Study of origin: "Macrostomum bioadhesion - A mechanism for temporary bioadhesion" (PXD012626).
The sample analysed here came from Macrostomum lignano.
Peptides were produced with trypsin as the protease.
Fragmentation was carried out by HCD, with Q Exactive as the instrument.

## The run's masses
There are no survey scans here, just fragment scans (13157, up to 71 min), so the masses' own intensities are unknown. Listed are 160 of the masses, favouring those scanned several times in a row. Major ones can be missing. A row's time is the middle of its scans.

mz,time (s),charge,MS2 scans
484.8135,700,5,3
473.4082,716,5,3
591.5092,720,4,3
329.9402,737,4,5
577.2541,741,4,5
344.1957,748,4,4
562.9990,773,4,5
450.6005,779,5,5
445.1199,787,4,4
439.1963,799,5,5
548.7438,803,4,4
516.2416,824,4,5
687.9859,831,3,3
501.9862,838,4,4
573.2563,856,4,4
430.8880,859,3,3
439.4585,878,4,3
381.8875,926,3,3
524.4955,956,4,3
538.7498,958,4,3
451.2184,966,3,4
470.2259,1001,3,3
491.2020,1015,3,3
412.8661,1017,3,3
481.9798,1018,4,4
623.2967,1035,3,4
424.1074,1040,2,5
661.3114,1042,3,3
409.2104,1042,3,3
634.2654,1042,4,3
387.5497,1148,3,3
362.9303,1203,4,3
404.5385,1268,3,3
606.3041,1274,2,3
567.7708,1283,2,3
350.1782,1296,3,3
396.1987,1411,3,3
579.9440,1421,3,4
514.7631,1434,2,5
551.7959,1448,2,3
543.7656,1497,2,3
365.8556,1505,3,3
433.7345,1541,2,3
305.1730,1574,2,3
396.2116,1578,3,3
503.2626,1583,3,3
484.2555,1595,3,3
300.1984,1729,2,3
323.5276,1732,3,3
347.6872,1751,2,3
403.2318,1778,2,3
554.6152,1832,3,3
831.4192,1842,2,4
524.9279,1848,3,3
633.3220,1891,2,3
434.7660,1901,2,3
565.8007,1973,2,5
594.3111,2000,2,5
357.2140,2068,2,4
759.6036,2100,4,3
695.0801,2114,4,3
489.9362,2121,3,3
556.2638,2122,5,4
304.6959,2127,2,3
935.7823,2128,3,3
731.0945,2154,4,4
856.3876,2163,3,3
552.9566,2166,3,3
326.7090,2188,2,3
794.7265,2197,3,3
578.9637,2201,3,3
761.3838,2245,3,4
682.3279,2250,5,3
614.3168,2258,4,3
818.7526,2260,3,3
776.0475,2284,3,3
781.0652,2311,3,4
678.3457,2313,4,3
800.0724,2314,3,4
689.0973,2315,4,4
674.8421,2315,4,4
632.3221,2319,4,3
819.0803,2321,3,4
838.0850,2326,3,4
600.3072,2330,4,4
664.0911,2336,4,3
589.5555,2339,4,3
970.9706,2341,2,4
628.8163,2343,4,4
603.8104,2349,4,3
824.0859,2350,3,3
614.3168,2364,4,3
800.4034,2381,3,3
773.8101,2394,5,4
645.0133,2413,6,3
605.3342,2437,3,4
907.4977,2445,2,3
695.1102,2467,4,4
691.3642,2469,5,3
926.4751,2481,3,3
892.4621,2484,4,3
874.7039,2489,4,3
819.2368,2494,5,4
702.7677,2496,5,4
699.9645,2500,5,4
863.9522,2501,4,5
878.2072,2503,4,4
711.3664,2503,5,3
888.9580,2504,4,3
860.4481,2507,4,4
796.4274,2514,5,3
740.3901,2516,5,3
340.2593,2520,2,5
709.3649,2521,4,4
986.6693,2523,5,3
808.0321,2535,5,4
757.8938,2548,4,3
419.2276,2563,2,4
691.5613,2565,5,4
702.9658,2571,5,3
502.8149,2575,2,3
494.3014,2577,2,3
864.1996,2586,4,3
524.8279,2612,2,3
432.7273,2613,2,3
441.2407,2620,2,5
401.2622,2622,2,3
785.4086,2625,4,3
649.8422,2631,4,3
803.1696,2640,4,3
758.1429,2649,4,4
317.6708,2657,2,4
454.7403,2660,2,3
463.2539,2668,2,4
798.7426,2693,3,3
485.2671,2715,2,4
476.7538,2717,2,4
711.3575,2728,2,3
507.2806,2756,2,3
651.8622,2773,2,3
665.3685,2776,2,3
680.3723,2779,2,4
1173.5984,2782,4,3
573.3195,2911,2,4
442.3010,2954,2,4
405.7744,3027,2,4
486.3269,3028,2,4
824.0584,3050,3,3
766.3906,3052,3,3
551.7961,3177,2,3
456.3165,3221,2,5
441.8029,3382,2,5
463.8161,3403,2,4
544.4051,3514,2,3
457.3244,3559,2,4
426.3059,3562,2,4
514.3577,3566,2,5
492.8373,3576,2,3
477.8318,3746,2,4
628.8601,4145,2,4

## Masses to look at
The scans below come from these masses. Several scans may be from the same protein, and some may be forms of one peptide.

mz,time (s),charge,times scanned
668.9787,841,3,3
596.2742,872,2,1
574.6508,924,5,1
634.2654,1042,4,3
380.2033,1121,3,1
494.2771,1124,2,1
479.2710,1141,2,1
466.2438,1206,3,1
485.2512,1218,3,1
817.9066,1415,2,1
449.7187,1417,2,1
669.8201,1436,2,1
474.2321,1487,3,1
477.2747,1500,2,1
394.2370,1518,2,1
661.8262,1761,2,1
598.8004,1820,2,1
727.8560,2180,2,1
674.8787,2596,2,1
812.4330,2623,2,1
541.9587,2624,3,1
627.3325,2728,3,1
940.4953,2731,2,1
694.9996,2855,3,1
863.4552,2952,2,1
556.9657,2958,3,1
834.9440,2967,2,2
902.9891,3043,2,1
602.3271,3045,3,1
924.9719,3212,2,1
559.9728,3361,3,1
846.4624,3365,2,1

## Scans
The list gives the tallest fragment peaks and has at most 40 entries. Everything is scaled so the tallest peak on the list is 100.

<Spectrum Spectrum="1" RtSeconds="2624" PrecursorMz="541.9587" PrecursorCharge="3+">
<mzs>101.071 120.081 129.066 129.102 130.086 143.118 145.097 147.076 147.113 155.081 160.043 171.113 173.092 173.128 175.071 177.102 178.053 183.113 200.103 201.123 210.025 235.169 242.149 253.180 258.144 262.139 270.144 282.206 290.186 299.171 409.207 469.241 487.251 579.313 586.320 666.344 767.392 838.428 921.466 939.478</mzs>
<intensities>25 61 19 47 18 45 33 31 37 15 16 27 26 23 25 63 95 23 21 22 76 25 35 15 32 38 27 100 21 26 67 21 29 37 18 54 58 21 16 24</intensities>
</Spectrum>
Peak annotations: imm Q (101.071); imm F (120.081); y1-H2O (129.102); y1-NH3 (130.086); internal AV-CO (143.118); internal TA-CO (145.097); a2 (147.076); y1 (147.113); internal TA-H2O (155.081); internal AV (171.113); internal TA (173.092); internal SI-CO (173.128); b2 (175.071); internal SI-H2O (183.113); internal QA (200.103); internal SI (201.123); internal IQ (242.149); internal SGI (258.144); y2 (262.139); b3-H2O (270.144); internal QAV (299.171); y3 (409.207); b5-H2O (469.241); b5 (487.251); y5 (579.313); b6 (586.320); y6 (666.344); y7 (767.392); y8 (838.428); y9-H2O (921.466); y9 (939.478)
Rank 1: SSIQAVVTATSGIFDK
Match confidence: 0.99
Competing matches: none

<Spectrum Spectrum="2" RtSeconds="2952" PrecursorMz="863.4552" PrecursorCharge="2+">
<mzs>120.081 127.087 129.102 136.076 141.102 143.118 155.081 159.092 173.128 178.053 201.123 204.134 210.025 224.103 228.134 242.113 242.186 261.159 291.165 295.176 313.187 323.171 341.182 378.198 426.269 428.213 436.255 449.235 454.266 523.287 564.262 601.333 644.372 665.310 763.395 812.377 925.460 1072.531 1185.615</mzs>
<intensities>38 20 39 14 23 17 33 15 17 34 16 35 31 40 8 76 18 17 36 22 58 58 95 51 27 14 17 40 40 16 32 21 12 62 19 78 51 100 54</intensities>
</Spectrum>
Peak annotations: none made
Rank 1: no peptide assigned

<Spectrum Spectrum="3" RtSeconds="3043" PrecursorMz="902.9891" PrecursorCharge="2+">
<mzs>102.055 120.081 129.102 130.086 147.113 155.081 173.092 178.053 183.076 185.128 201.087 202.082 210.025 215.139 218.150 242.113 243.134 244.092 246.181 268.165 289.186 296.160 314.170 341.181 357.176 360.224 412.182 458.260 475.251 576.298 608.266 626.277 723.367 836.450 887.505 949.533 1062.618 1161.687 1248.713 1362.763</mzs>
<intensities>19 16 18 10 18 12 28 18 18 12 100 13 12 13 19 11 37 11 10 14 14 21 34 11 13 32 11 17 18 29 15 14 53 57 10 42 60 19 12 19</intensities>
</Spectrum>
Peak annotations: a1 (102.055); imm F (120.081); y1-H2O (129.102); y1-NH3 (130.086); y1 (147.113); a2 (173.092); b2-H2O (183.076); internal AL (185.128); b2 (201.087); internal NS (202.082); internal LE-CO (215.139); y2 (218.150); internal LE (243.134); internal EN (244.092); y3 (289.186); b3-H2O (296.160); b3 (314.170); internal LEN (357.176); y4 (360.224); y5 (475.251); y6 (576.298); b6-H2O (626.277); y7 (723.367); y8 (836.450); y9 (949.533); y10 (1062.618); y11 (1161.687); y12 (1248.713); y13 (1362.763)
Rank 1: EALENSVLILFTDAAAK
Match confidence: 0.99
Competing matches: none

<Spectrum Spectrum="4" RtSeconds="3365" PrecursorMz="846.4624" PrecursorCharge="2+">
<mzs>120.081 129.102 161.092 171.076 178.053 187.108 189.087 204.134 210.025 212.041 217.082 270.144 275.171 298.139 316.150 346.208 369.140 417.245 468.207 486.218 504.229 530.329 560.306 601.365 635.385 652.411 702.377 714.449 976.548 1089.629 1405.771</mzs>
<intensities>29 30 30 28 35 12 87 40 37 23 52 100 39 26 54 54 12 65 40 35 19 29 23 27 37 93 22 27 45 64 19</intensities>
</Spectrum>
Peak annotations: imm F (120.081); y1-H2O (129.102); a2 (161.092); b2-H2O (171.076); y2-NH3 (187.108); b2 (189.087); y2 (204.134); internal SE (217.082); b3-H2O (270.144); y3 (275.171); internal VSE-H2O (298.139); internal VSE (316.150); y4 (346.208); y5 (417.245); b5-H2O (486.218); b5 (504.229); y6 (530.329); y7 (601.365); y8 (714.449); y10 (976.548); y11 (1089.629)
Rank 1: TSVSEVLDFLALAAAGK
Match confidence: 0.99
Competing matches: none

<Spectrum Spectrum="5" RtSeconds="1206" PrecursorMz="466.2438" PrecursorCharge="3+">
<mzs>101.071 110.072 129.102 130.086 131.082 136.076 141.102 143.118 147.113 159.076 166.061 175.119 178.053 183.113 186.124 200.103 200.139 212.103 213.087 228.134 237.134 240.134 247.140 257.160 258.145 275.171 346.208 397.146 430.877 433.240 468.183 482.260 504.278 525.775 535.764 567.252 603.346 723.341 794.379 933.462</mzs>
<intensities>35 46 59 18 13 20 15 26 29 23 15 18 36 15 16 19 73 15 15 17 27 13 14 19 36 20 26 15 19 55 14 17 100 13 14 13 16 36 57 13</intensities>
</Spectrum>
Peak annotations: imm Q (101.071); imm H (110.072); y1-H2O (129.102); y1-NH3 (130.086); internal AS-CO (131.082); y1 (147.113); internal AS (159.076); internal AQ (200.103); a2 (200.139); b2 (228.134); internal VH (237.134); y2-H2O (257.160); y2-NH3 (258.145); y2 (275.171); y3 (346.208); internal HGSD (397.146); y4 (433.240); y5 (504.278); y11^2 (535.764); y6 (603.346); b7 (723.341); b8 (794.379); y10 (933.462)
Rank 1: NIVHGSDAVASAQK
Match confidence: 0.99
Competing matches: none

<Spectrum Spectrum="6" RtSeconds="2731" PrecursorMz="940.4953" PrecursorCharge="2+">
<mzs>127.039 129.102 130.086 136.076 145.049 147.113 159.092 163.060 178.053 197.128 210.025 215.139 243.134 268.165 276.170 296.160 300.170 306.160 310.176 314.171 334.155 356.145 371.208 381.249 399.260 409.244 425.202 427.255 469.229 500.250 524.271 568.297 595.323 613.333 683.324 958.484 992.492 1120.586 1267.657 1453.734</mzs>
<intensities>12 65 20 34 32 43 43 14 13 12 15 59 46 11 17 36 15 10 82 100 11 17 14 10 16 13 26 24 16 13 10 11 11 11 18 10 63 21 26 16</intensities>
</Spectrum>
Peak annotations: y1-H2O (129.102); y1-NH3 (130.086); imm Y (136.076); y1 (147.113); imm W (159.092); a2 (215.139); b2 (243.134); internal FK (276.170); b3-H2O (296.160); internal LW (300.170); internal WF-CO (306.160); y2 (310.176); b3 (314.171); internal WF (334.155); internal PEE (356.145); internal ALW (371.208); a4 (399.260); b4-H2O (409.244); y3 (425.202); b4 (427.255); internal PEEL (469.229); y4 (524.271); internal PEELV (568.297); b5-H2O (595.323); b5 (613.333); internal PEELVD (683.324); y8 (992.492); y9 (1120.586); y10 (1267.657); y11 (1453.734)
Rank 1: EIALWFKPEELVDYK
Match confidence: 0.99
Competing matches: none

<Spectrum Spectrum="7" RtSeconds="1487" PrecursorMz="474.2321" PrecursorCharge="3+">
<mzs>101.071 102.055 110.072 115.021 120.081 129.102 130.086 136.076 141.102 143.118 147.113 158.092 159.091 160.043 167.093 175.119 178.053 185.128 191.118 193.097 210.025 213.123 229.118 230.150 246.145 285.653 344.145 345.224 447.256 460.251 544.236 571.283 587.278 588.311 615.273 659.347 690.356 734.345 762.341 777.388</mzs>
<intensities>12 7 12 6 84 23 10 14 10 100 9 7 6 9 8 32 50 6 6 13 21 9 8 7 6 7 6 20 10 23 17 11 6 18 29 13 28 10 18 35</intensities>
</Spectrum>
Peak annotations: imm Q (101.071); a1 (102.055); imm F (120.081); y1-NH3 (158.092); y1 (175.119); y5-H2O^2 (285.653); y3 (345.224); y4 (460.251); b4 (544.236); y5-NH3 (571.283); a5 (587.278); y5 (588.311); b5 (615.273); y6 (659.347); a6 (734.345); b6 (762.341)
Rank 1: EREEAFAQDAVR
Match confidence: 0.99
Competing matches: none

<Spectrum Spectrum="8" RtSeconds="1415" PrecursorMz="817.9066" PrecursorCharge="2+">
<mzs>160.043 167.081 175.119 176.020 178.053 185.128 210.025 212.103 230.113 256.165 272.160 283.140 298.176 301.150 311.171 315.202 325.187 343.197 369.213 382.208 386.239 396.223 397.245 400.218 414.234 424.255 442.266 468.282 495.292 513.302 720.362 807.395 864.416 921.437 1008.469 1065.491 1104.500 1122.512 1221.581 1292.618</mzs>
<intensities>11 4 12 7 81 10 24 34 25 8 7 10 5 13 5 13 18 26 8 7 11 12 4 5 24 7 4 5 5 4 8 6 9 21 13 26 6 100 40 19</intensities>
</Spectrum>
Peak annotations: y1 (175.119); internal AL (185.128); b3-H2O (212.103); b3 (230.113); internal ALA (256.165); internal SAL (272.160); internal VGGS (301.150); a4 (315.202); b4-H2O (325.187); b4 (343.197); a5 (386.239); b5-H2O (396.223); b5 (414.234); b6-H2O (495.292); b6 (513.302); y8 (720.362); y9 (807.395); y10 (864.416); y11 (921.437); y12 (1008.469); y13 (1065.491); y14-H2O (1104.500); y14 (1122.512); y15 (1221.581); y16 (1292.618)
Rank 1: ASALAVGGSGGSGGGSSTVR
Match confidence: 0.99
Competing matches: none

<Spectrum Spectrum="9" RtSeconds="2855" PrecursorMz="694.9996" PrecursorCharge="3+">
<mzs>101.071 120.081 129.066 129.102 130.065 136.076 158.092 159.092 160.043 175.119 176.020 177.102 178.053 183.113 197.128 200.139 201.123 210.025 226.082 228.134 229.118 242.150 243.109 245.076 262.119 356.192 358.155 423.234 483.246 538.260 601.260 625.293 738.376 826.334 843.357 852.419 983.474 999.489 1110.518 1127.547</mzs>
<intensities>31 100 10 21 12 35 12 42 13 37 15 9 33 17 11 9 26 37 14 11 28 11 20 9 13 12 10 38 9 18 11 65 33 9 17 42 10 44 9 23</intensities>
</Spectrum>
Peak annotations: imm Q (101.071); imm F (120.081); y1-NH3 (158.092); imm W (159.092); y1 (175.119); internal NL-CO (200.139); a2 (201.123); internal NL (228.134); b2 (229.118); internal QI (242.150); internal NQ (243.109); internal DE (245.076); internal FN (262.119); internal NQI (356.192); y3 (423.234); y4 (538.260); b5 (601.260); y5 (625.293); y6 (738.376); b7-NH3 (826.334); b7 (843.357); y7 (852.419); y8 (999.489); y9-NH3 (1110.518); y9 (1127.547)
Rank 1: LDEGWNQIQFNLSDFTR
Match confidence: 0.99
Competing matches: none

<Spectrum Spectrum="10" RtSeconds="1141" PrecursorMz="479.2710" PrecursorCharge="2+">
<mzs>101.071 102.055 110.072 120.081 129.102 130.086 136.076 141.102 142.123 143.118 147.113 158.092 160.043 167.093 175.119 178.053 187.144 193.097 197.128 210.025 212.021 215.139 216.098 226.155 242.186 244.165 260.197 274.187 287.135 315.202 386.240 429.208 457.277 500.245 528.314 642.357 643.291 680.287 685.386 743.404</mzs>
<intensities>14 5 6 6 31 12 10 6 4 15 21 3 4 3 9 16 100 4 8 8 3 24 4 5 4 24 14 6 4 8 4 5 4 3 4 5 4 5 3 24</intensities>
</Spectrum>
Peak annotations: y1-H2O (129.102); y1-NH3 (130.086); y1 (147.113); a2 (187.144); b2-H2O (197.128); b2 (215.139); internal TN (216.098); y2-H2O (226.155); y2 (244.165); internal TNA (287.135); y3 (315.202); y4 (386.240); y5 (457.277); y6 (528.314); y7 (642.357); y8 (743.404)
Rank 1: TITNAAAAPK
Match confidence: 0.99
Competing matches: none

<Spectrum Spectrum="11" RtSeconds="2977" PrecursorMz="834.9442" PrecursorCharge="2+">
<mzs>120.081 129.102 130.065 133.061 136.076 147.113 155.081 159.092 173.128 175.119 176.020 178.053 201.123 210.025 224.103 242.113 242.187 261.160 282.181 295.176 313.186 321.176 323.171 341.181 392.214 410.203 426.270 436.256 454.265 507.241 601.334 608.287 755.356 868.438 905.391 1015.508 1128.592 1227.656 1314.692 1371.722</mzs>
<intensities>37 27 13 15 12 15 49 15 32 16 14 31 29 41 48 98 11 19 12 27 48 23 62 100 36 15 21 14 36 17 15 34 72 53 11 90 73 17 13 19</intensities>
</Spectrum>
Peak annotations: imm F (120.081); y1-H2O (129.102); y1 (147.113); internal PG (155.081); a2 (173.128); b2 (201.123); internal SPG-H2O (224.103); internal SPG (242.113); internal IF (261.160); y3 (321.176); internal PGSV (341.181); y4 (392.214); internal PGSVI (454.265); y5 (507.241); internal PGSVIF (601.334); y6 (608.287); y7 (755.356); y8 (868.438); y9 (1015.508); y10 (1128.592); y11 (1227.656); y12 (1314.692); y13 (1371.722)
Rank 1: LSPGSVIFLFTDASSK
Match confidence: 0.99
Competing matches: none

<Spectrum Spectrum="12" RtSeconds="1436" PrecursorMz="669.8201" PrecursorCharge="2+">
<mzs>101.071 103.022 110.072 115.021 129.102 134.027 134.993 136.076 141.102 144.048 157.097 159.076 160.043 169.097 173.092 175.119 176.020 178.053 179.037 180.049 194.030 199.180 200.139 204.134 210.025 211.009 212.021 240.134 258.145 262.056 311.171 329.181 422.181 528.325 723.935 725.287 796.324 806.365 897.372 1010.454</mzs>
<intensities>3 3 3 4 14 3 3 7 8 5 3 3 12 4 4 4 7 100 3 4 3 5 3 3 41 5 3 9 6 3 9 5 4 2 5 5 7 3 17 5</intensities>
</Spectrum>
Peak annotations: a2 (129.102); b2 (157.097); y1 (175.119); b3-H2O (240.134); b3 (258.145); b4-H2O (311.171); b4 (329.181); y3 (422.181); y6 (725.287); y7 (796.324); y8 (897.372); y9 (1010.454)
Rank 1: GVTAITATSDC[+57.0215]SR
Match confidence: 0.99
Competing matches: none

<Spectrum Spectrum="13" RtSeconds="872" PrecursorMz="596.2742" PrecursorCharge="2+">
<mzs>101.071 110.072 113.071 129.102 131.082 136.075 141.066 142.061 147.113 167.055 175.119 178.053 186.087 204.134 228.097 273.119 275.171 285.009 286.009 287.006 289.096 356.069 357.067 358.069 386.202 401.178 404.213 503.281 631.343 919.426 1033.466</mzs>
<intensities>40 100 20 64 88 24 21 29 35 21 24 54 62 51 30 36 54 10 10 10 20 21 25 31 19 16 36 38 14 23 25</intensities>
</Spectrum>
Peak annotations: none made
Rank 1: no confident match

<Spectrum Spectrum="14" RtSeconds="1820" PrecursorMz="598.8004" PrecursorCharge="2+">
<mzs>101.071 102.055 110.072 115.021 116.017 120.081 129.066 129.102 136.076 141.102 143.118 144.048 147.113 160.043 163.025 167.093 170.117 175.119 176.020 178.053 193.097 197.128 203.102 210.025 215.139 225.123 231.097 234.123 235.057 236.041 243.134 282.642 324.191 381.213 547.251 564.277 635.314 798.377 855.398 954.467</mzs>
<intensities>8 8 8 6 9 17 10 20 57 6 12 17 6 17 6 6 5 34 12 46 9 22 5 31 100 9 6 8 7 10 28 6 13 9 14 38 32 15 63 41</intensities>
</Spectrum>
Peak annotations: a1 (102.055); imm Y (136.076); y1 (175.119); a2 (215.139); b2-H2O (225.123); b2 (243.134); b3-H2O (324.191); b4-H2O (381.213); y4-NH3 (547.251); y4 (564.277); y5 (635.314); y6 (798.377); y7 (855.398); y8 (954.467)
Rank 1: EIVGYAPYER
Match confidence: 0.99
Competing matches: none

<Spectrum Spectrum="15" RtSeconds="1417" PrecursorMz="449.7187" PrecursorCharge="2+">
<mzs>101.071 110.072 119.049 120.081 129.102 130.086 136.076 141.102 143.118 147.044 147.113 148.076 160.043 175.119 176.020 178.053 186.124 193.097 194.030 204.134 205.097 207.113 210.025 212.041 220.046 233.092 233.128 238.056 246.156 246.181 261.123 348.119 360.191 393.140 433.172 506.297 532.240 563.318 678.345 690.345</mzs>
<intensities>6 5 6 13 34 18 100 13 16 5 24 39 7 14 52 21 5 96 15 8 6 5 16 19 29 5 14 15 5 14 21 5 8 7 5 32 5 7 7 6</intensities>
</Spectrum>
Peak annotations: y1-H2O (129.102); y1-NH3 (130.086); imm Y (136.076); y1 (147.113); a1 (193.097); internal PY-CO (233.128); y2 (246.181); internal PY (261.123); internal PYV (360.191); b3 (393.140); internal GDPY (433.172); y4 (506.297); y6 (678.345)
Rank 1: [+57.0215]-YGDPYVK
Match confidence: 0.50
Competing matches: none

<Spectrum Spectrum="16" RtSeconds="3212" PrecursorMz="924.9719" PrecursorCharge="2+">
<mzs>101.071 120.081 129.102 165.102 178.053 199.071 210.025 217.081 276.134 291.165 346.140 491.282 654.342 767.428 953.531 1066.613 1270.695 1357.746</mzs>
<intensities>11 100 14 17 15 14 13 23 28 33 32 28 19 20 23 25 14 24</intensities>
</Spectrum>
Peak annotations: imm Q (101.071); imm F (120.081); y1-H2O (129.102); b2-H2O (199.071); b2 (217.081); internal FQ (276.134); y3 (291.165); b3-H2O (346.140); y5 (491.282); y6 (654.342); y7 (767.428); y9 (953.531); y10 (1066.613); y12 (1270.695); y13 (1357.746)
Rank 1: DTFQSGFLSVLYSIGSK
Match confidence: 0.99
Competing matches: none

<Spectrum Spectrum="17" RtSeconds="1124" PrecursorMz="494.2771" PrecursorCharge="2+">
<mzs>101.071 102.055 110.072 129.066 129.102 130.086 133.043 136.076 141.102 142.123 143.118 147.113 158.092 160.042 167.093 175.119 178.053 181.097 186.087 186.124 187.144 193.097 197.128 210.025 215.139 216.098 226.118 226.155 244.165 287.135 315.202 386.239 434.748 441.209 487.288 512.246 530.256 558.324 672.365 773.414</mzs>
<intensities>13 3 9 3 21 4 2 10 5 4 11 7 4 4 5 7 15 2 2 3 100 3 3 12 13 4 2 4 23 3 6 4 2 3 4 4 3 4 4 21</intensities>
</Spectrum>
Peak annotations: y1-H2O (129.102); y1-NH3 (130.086); y1 (147.113); internal NA-CO (158.092); internal NA (186.087); a2 (187.144); b2-H2O (197.128); b2 (215.139); internal TN (216.098); y2-H2O (226.155); y2 (244.165); internal TNA (287.135); y3 (315.202); y4 (386.239); y9-H2O^2 (434.748); y5 (487.288); y6 (558.324); y7 (672.365); y8 (773.414)
Rank 1: TITNATAAPK
Match confidence: 0.99
Competing matches: none

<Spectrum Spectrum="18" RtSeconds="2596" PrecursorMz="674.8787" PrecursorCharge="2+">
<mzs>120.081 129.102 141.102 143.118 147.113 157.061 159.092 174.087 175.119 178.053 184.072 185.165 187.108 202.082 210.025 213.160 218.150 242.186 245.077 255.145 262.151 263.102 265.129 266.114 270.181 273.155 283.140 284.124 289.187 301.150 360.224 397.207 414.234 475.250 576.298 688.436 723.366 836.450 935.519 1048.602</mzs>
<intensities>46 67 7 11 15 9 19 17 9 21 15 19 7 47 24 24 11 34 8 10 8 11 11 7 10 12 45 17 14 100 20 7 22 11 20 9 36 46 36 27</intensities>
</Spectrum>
Peak annotations: imm F (120.081); y1-H2O (129.102); y1 (147.113); a2 (174.087); b2-H2O (184.072); internal VL-CO (185.165); internal SV (187.108); b2 (202.082); internal VL (213.160); y2 (218.150); a3 (273.155); b3-H2O (283.140); b3-NH3 (284.124); y3 (289.187); b3 (301.150); y4 (360.224); b4-NH3 (397.207); b4 (414.234); y5 (475.250); y6 (576.298); y7 (723.366); y8 (836.450); y9 (935.519); y10 (1048.602)
Rank 1: NSVLVLFTDAAAK
Match confidence: 0.99
Competing matches: none

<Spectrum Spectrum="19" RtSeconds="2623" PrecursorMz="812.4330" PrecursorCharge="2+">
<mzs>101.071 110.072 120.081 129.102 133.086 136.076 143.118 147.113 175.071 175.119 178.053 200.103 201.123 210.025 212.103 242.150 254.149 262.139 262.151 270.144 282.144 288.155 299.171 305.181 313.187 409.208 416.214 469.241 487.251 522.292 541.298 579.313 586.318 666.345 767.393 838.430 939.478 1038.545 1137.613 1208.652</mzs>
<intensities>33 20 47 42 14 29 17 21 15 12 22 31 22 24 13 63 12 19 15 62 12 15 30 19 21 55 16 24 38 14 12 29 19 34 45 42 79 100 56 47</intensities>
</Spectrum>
Same neutral mass as scan 1, in a different charge state and at about the same time. The peaks in common include scan 1's y1, y2, y3, y5, y6, y7, y8 and y9.
Peak annotations: imm Q (101.071); imm F (120.081); y1-H2O (129.102); y1 (147.113); b2 (175.071); internal QA (200.103); internal SI (201.123); internal IQ (242.150); y2 (262.139); b3-H2O (270.144); b3 (288.155); internal QAV (299.171); internal IQA (313.187); y3 (409.208); b4 (416.214); b5-H2O (469.241); b5 (487.251); y4 (522.292); y5 (579.313); b6 (586.318); y6 (666.345); y7 (767.393); y8 (838.430); y9 (939.478); y10 (1038.545); y11 (1137.613); y12 (1208.652)
Rank 1: SSIQAVVTATSGIFDK
Match confidence: 0.99
Competing matches: none

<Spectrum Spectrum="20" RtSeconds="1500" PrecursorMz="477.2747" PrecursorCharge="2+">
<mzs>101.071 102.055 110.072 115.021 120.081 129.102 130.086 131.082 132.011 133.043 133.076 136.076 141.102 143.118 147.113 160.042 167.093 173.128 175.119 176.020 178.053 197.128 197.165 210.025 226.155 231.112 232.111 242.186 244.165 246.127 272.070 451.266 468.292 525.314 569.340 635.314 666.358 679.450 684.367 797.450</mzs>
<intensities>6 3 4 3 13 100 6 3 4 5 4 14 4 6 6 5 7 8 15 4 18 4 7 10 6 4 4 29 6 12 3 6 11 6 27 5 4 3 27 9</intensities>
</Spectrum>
Peak annotations: a1 (129.102); y1 (175.119); internal PV (197.128); a2 (242.186); y4-NH3 (451.266); y4 (468.292); y5 (569.340); y6-H2O (666.358); y6 (684.367); y7 (797.450)
Rank 1: [+57.0215]-VIDTPPVR
Match confidence: 0.90
Competing matches: none

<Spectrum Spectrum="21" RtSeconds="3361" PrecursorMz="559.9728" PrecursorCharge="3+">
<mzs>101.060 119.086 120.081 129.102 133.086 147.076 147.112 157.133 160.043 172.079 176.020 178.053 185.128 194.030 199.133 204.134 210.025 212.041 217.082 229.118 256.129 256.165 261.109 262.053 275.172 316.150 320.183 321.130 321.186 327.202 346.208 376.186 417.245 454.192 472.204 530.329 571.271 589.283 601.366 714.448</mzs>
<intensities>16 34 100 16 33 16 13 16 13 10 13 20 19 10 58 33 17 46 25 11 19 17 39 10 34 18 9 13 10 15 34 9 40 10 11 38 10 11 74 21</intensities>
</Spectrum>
Peak annotations: imm F (120.081); y1-H2O (129.102); a2 (147.076); y1 (147.112); internal LA-CO (157.133); internal LA (185.128); y2 (204.134); internal SE (217.082); internal EV (229.118); b3-H2O (256.129); internal ALA (256.165); y3 (275.172); internal VSE (316.150); internal ALAA (327.202); y4 (346.208); internal LDF (376.186); y5 (417.245); b5-H2O (472.204); y6 (530.329); b6-H2O (571.271); b6 (589.283); y7 (601.366); y8 (714.448)
Rank 1: SSVSEVLDFLALAAAGK
Match confidence: 0.99
Competing matches: none

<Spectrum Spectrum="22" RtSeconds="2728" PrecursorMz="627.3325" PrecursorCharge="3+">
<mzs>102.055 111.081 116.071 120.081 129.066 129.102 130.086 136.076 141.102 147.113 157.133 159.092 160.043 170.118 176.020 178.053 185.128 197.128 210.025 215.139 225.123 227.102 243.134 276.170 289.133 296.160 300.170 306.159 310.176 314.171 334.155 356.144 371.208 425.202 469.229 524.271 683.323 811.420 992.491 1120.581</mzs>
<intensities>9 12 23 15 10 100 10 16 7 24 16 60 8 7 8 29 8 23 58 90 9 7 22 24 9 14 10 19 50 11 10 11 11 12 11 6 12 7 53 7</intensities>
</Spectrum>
The same neutral mass as scan 6, in a different charge state and at about the same time. The peaks in common include that scan's b2, b3, y1, y2, y3, y4, y8 and y9.
Peak annotations: a1 (102.055); imm F (120.081); y1-H2O (129.102); y1-NH3 (130.086); imm Y (136.076); y1 (147.113); internal IA-CO (157.133); imm W (159.092); internal IA (185.128); a2 (215.139); b2-H2O (225.123); internal PE (227.102); b2 (243.134); internal FK (276.170); b3-H2O (296.160); internal LW (300.170); internal WF-CO (306.159); y2 (310.176); b3 (314.171); internal WF (334.155); internal PEE (356.144); internal ALW (371.208); y3 (425.202); internal PEEL (469.229); y4 (524.271); internal PEELVD (683.323); y8 (992.491); y9 (1120.581)
Rank 1: EIALWFKPEELVDYK
Match confidence: 0.99
Competing matches: none

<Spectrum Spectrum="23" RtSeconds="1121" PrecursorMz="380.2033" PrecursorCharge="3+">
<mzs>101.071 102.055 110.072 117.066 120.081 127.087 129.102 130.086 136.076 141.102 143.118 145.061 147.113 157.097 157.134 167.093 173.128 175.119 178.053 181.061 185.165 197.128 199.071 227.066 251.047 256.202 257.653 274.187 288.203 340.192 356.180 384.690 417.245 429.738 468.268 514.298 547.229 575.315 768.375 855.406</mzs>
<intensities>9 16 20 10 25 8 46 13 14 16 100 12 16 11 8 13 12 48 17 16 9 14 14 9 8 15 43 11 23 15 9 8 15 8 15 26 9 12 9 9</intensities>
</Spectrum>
Peak annotations: imm E (102.055); imm H (110.072); a1 (143.118); y1 (175.119); a2 (256.202); y2 (274.187); y7^2 (356.180); y8^2 (384.690); y4 (468.268); y8 (768.375); y9 (855.406)
Rank 1: [+57.0215]-IISGGGEGHVR
Match confidence: 0.75
Competing matches: none

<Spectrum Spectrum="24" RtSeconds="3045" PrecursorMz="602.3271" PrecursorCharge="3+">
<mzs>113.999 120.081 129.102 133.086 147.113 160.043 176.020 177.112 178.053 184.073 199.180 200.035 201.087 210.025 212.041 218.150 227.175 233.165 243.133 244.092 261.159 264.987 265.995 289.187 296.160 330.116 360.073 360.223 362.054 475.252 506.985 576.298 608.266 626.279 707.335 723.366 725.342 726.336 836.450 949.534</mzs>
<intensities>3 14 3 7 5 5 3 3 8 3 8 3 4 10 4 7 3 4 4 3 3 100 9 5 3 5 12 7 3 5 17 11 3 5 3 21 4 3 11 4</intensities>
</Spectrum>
The same neutral mass as scan 3, in a different charge state and at about the same time. Recurring here: that scan's y2, y3, y4, y5, y6, y7, y8 and y9.
Peak annotations: imm F (120.081); y1-H2O (129.102); y1 (147.113); b2 (201.087); y2 (218.150); y3 (289.187); b3-H2O (296.160); y4 (360.223); y5 (475.252); y6 (576.298); b6-H2O (626.279); y7 (723.366); b7-H2O (725.342); b7-NH3 (726.336); y8 (836.450); y9 (949.534)
Rank 1: EALENSVLILFTDAAAK
Match confidence: 0.99
Competing matches: none

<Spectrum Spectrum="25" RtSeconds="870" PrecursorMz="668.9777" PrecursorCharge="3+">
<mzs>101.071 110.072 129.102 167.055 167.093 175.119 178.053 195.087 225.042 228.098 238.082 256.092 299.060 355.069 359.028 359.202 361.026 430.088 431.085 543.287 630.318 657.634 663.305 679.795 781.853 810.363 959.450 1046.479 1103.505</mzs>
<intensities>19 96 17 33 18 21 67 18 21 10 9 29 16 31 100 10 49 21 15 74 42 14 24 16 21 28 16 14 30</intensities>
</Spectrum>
Peak annotations: imm Q (101.071); imm H (110.072); internal GH-CO (167.093); y1 (175.119); internal GH (195.087); b2-NH3 (256.092); y3 (359.202); y5 (543.287); y6 (630.318); precursor-NH3^3 (663.305); b14-NH3^2 (679.795); y16^2 (781.853); y17^2 (810.363); b9 (959.450); b10 (1046.479); b11 (1103.505)
Rank 1: [+57.0215]-QSLGHGQHGSGSGQSPSPSR
Match confidence: 0.30
Competing matches: none

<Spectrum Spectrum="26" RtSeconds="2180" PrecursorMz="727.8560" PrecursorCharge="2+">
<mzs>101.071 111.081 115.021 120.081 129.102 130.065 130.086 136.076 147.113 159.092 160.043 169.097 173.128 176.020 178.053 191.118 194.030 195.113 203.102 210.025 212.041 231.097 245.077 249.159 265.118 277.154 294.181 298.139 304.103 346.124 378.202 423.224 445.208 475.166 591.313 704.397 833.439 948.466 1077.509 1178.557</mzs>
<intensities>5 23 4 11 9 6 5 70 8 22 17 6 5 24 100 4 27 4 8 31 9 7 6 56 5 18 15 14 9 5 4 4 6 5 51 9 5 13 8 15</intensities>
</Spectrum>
Peak annotations: imm F (120.081); y1-H2O (129.102); y1-NH3 (130.086); imm Y (136.076); y1 (147.113); internal PA (169.097); internal TE-CO (203.102); internal TE (231.097); internal ED (245.077); a2 (249.159); internal YT (265.118); b2 (277.154); y2 (294.181); internal PAE (298.139); internal TED (346.124); b3 (378.202); y3 (423.224); internal PAEF (445.208); internal TEDE (475.166); y5 (591.313); y6 (704.397); y7 (833.439); y8 (948.466); y9 (1077.509); y10 (1178.557)
Rank 1: LYTEDELPAEFK
Match confidence: 0.99
Competing matches: none

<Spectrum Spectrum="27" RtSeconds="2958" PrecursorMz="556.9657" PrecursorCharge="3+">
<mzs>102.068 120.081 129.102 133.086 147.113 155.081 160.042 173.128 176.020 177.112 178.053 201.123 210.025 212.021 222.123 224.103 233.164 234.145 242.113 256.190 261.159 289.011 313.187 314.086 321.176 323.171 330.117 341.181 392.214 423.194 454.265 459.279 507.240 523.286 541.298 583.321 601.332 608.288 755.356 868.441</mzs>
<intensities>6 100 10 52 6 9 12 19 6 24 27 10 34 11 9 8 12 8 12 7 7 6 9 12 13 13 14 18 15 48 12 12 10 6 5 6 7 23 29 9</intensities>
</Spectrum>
The same neutral mass as scan 11, at another charge and at about the same time. Recurring here: scan 11's b2, y1, y3, y4, y5, y6, y7 and y8.
Peak annotations: imm F (120.081); y1-H2O (129.102); y1 (147.113); a2 (173.128); b2 (201.123); internal SPG-H2O (224.103); y2 (234.145); internal SPG (242.113); y3 (321.176); internal PGSV (341.181); y4 (392.214); internal PGSVI (454.265); y5 (507.240); b6-H2O (523.286); b6 (541.298); internal PGSVIF (601.332); y6 (608.288); y7 (755.356); y8 (868.441)
Rank 1: LSPGSVIFLFTDASSK
Match confidence: 0.99
Competing matches: none

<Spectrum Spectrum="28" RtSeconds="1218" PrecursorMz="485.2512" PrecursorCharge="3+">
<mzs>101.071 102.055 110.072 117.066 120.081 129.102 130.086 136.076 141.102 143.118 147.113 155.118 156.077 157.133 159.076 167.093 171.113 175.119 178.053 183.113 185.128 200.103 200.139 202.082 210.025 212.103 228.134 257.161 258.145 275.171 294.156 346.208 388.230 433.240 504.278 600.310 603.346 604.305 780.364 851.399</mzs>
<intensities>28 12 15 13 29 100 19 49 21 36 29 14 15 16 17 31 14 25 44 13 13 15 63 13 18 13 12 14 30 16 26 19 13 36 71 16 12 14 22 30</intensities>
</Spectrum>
Against scan 5, this peptide measures about 57.02 Da heavier. Recurring here: that scan's b2, y1, y2, y3, y4, y5 and y6. Shifted by that mass: scan 5's b7 to 780.364, b8 to 851.399.
Peak annotations: imm Q (101.071); imm H (110.072); y1-H2O (129.102); y1-NH3 (130.086); y1 (147.113); a2 (200.139); b2 (228.134); y2-H2O (257.161); y2-NH3 (258.145); y2 (275.171); y3 (346.208); y4 (433.240); y5 (504.278); y6 (603.346); b7 (780.364); b8 (851.399)
Rank 1: NIVH[+57.0215]GSDAVASAQK
Match confidence: 0.60
Competing matches: NIVHGSD[+57.0215]AVASAQK (confidence 0.05)

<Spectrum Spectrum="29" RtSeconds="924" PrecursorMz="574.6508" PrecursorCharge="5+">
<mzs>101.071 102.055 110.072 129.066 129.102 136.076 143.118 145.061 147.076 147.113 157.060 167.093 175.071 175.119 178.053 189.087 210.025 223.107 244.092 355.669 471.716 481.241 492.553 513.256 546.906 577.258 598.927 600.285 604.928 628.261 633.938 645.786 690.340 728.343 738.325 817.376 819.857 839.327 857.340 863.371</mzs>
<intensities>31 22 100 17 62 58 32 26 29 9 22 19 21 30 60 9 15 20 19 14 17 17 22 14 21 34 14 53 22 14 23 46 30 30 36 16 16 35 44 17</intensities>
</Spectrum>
Peak annotations: imm Q (101.071); imm E (102.055); imm H (110.072); imm Y (136.076); internal GS (145.061); internal SS-CO (147.076); internal SS-H2O (157.060); internal SS (175.071); y1 (175.119); a2 (189.087); y7-H2O^2 (355.669); y15^3 (492.553); y5 (513.256); y16^3 (546.906); y12^2 (577.258); y6 (600.285); y18^3 (604.928); y19^3 (633.938); y13^2 (645.786); y7 (728.343); y15^2 (738.325); y16^2 (819.857); b9-H2O (839.327); b9 (857.340); y17^2 (863.371)
Rank 1: SEQHGSSSGLSSSYGQHGSGSHQSSGHGR
Match confidence: 0.90
Competing matches: none

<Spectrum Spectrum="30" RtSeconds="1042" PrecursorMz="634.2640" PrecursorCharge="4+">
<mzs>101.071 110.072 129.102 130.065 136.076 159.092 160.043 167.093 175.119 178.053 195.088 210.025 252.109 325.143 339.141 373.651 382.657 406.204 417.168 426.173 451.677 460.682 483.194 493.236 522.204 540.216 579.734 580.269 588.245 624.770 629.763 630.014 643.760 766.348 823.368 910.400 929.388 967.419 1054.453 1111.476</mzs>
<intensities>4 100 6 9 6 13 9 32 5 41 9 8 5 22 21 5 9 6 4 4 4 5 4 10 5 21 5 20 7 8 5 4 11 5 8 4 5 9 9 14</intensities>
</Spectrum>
Peak annotations: imm Q (101.071); imm H (110.072); imm Y (136.076); imm W (159.092); a1 (167.093); y1 (175.119); b1 (195.088); b2 (252.109); b3 (339.141); b8-H2O^2 (373.651); b8^2 (382.657); y4 (406.204); b9-H2O^2 (417.168); b9^2 (426.173); b10-H2O^2 (460.682); b5 (483.194); y5 (493.236); b6-H2O (522.204); b6 (540.216); b12^2 (579.734); y6 (580.269); y13^2 (624.770); precursor-H2O^4 (629.763); precursor-NH3^4 (630.014); b13^2 (643.760); y7 (766.348); y8 (823.368); y9 (910.400); y19^2 (929.388); y10 (967.419); y11 (1054.453); y12 (1111.476)
Rank 1: [+57.0215]-HGSGSGHSSSYGQHGSGSGWSSSSGR
Match confidence: 0.70
Competing matches: H[+57.0215]GSGSGHSSSYGQHGSGSGWSSSSGR (confidence 0.15)

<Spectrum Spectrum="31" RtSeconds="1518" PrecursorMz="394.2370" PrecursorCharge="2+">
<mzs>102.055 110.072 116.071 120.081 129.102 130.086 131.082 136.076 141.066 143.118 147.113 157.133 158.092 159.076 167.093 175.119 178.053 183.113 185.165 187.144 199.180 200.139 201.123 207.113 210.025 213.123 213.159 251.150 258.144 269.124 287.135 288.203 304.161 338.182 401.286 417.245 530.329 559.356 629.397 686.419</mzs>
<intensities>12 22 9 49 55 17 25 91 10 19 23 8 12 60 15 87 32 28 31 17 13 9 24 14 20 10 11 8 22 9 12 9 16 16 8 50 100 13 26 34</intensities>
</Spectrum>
Peak annotations: imm E (102.055); a2 (131.082); b2-H2O (141.066); y1-NH3 (158.092); b2 (159.076); y1 (175.119); internal VL-CO (185.165); internal VL (213.159); b3 (258.144); y2-NH3 (287.135); y2 (304.161); y3 (417.245); y4 (530.329); y5 (629.397); y6 (686.419)
Rank 1: TGVLIER
Match confidence: 0.99
Competing matches: none

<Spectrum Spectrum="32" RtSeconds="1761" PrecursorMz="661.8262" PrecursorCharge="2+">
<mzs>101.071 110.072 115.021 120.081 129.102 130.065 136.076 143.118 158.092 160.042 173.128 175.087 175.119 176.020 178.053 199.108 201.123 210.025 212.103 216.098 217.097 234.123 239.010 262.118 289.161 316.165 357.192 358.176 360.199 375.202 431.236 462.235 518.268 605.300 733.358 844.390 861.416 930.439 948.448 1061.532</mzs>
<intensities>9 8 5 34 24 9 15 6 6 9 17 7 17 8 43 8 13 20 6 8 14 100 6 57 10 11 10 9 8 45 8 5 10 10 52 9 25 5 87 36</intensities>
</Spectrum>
Peak annotations: imm Q (101.071); imm F (120.081); y1-NH3 (158.092); internal LS-CO (173.128); y1 (175.119); internal LS (201.123); internal SQ (216.098); a2 (234.123); b2 (262.118); y3 (289.161); b3-H2O (357.192); b3-NH3 (358.176); y4 (360.199); b3 (375.202); y5 (431.236); b4 (462.235); y6 (518.268); y7 (605.300); y9 (733.358); y10-NH3 (844.390); y10 (861.416); y11-H2O (930.439); y11 (948.448); y12 (1061.532)
Rank 1: NFLSQAGSSAAGGR
Match confidence: 0.99
Competing matches: none

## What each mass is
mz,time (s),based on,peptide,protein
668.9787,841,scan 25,[+57.0215]-QSLGHGQHGSGSGQSPSPSR (only a guess),"HRNR of Homo sapiens, a contaminant, if the peptide is right"
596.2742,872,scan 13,unknown,-
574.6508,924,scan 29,SEQHGSSSGLSSSYGQHGSGSHQSSGHGR,"HRNR of Homo sapiens, a contaminant"
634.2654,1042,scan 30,[+57.0215]-HGSGSGHSSSYGQHGSGSGWSSSSGR (site uncertain),"HRNR of Homo sapiens, a contaminant"
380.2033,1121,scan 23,[+57.0215]-IISGGGEGHVR (uncertain),"Cilia- and flagella-associated protein 52 (A0A267FAQ3), if the peptide is right"
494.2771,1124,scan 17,TITNATAAPK,Uncharacterized protein (A0A267GQ02)
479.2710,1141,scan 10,TITNAAAAPK,Uncharacterized protein (A0A267GQ02)
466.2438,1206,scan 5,NIVHGSDAVASAQK,Nucleoside diphosphate kinase (A0A267FLE0)
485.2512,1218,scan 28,NIVH[+57.0215]GSDAVASAQK (uncertain),"Nucleoside diphosphate kinase (A0A267FLE0), if the peptide is right"
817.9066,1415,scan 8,ASALAVGGSGGSGGGSSTVR,Sm domain-containing protein (A0A267EZA0)
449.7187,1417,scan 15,[+57.0215]-YGDPYVK (uncertain),"VWFA domain-containing protein (A0A1I8H6R5), if the peptide is right"
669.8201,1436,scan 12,GVTAITATSDC[+57.0215]SR,Cilia- and flagella-associated protein 52 (A0A267FAQ3)
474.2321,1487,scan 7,EREEAFAQDAVR,RIB43A-like with coiled-coils protein 2 (A0A267E4H6)
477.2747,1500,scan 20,[+57.0215]-VIDTPPVR,Sm domain-containing protein (A0A267EZA0)
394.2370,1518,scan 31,TGVLIER,RIB43A-like with coiled-coils protein 2 (A0A267E4H6)
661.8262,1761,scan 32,NFLSQAGSSAAGGR,Sm domain-containing protein (A0A267EZA0)
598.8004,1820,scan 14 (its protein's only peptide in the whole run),EIVGYAPYER,60S ribosomal protein L36 (A0A1I8IBM5) (rests on one peptide)
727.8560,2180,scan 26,LYTEDELPAEFK,DUF667 domain-containing protein (A0A1I8JAC2)
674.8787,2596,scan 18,NSVLVLFTDAAAK,VWFA domain-containing protein (A0A1I8H6R5)
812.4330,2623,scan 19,SSIQAVVTATSGIFDK,VWFA domain-containing protein (A0A1I8H6R5)
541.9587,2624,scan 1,SSIQAVVTATSGIFDK,VWFA domain-containing protein (A0A1I8H6R5)
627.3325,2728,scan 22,EIALWFKPEELVDYK,Nucleoside diphosphate kinase (A0A267FLE0)
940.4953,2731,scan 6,EIALWFKPEELVDYK,Nucleoside diphosphate kinase (A0A267FLE0)
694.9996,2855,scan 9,LDEGWNQIQFNLSDFTR,DUF667 domain-containing protein (A0A1I8JAC2)
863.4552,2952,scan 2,unknown,-
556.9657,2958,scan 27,LSPGSVIFLFTDASSK,VWFA domain-containing protein (A0A1I8H6R5)
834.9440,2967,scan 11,LSPGSVIFLFTDASSK,VWFA domain-containing protein (A0A1I8H6R5)
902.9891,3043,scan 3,EALENSVLILFTDAAAK,VWFA domain-containing protein (A0A1I8H6R5)
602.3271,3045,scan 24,EALENSVLILFTDAAAK,VWFA domain-containing protein (A0A1I8H6R5)
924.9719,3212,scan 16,DTFQSGFLSVLYSIGSK,DUF667 domain-containing protein (A0A1I8JAC2)
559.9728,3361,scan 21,SSVSEVLDFLALAAAGK,VWFA domain-containing protein (A0A1I8H6R5)
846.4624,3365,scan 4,TSVSEVLDFLALAAAGK,a variant or close relative of VWFA domain-containing protein (A0A1I8H6R5)

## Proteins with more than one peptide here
- Scans 1, 3, 4, 11, 18, 19, 21, 24 and 27: 6 peptides of VWFA domain-containing protein (A0A1I8H6R5) or of its close relatives. Scan 15 may belong here too.
- Scans 5, 6 and 22: 2 peptides of Nucleoside diphosphate kinase (BOX15_Mlig008873g3, A0A267FLE0). These scans cover residues 120-148 of its 157 residues. Scan 28 may belong here too.
- Scans 7 and 31: 2 peptides of RIB43A-like with coiled-coils protein 2 (BOX15_Mlig024311g1, A0A267E4H6). These scans cover residues 61-72 and 320-326 of its 379 residues.
- Scans 8, 20 and 32: 3 peptides of Sm domain-containing protein (BOX15_Mlig003684g1, A0A267EZA0). These scans cover residues 79-86 and 125-158 of its 577 residues.
- Scans 9, 16 and 26: 3 peptides of DUF667 domain-containing protein (A0A1I8JAC2). These scans cover residues 18-34, 250-266 and 296-307 of its 330 residues.
- Scans 10 and 17: 2 peptides of Uncharacterized protein (BOX15_Mlig006884g1, A0A267GQ02). These scans cover residues 266-285 of its 472 residues.
- Scans 29 and 30: 2 peptides of Hornerin (HRNR, Q86YZ3, Homo sapiens), a common contaminant. These scans cover residues 739-767 and 1365-1390 of its 2850 residues. Scan 25 may belong here too.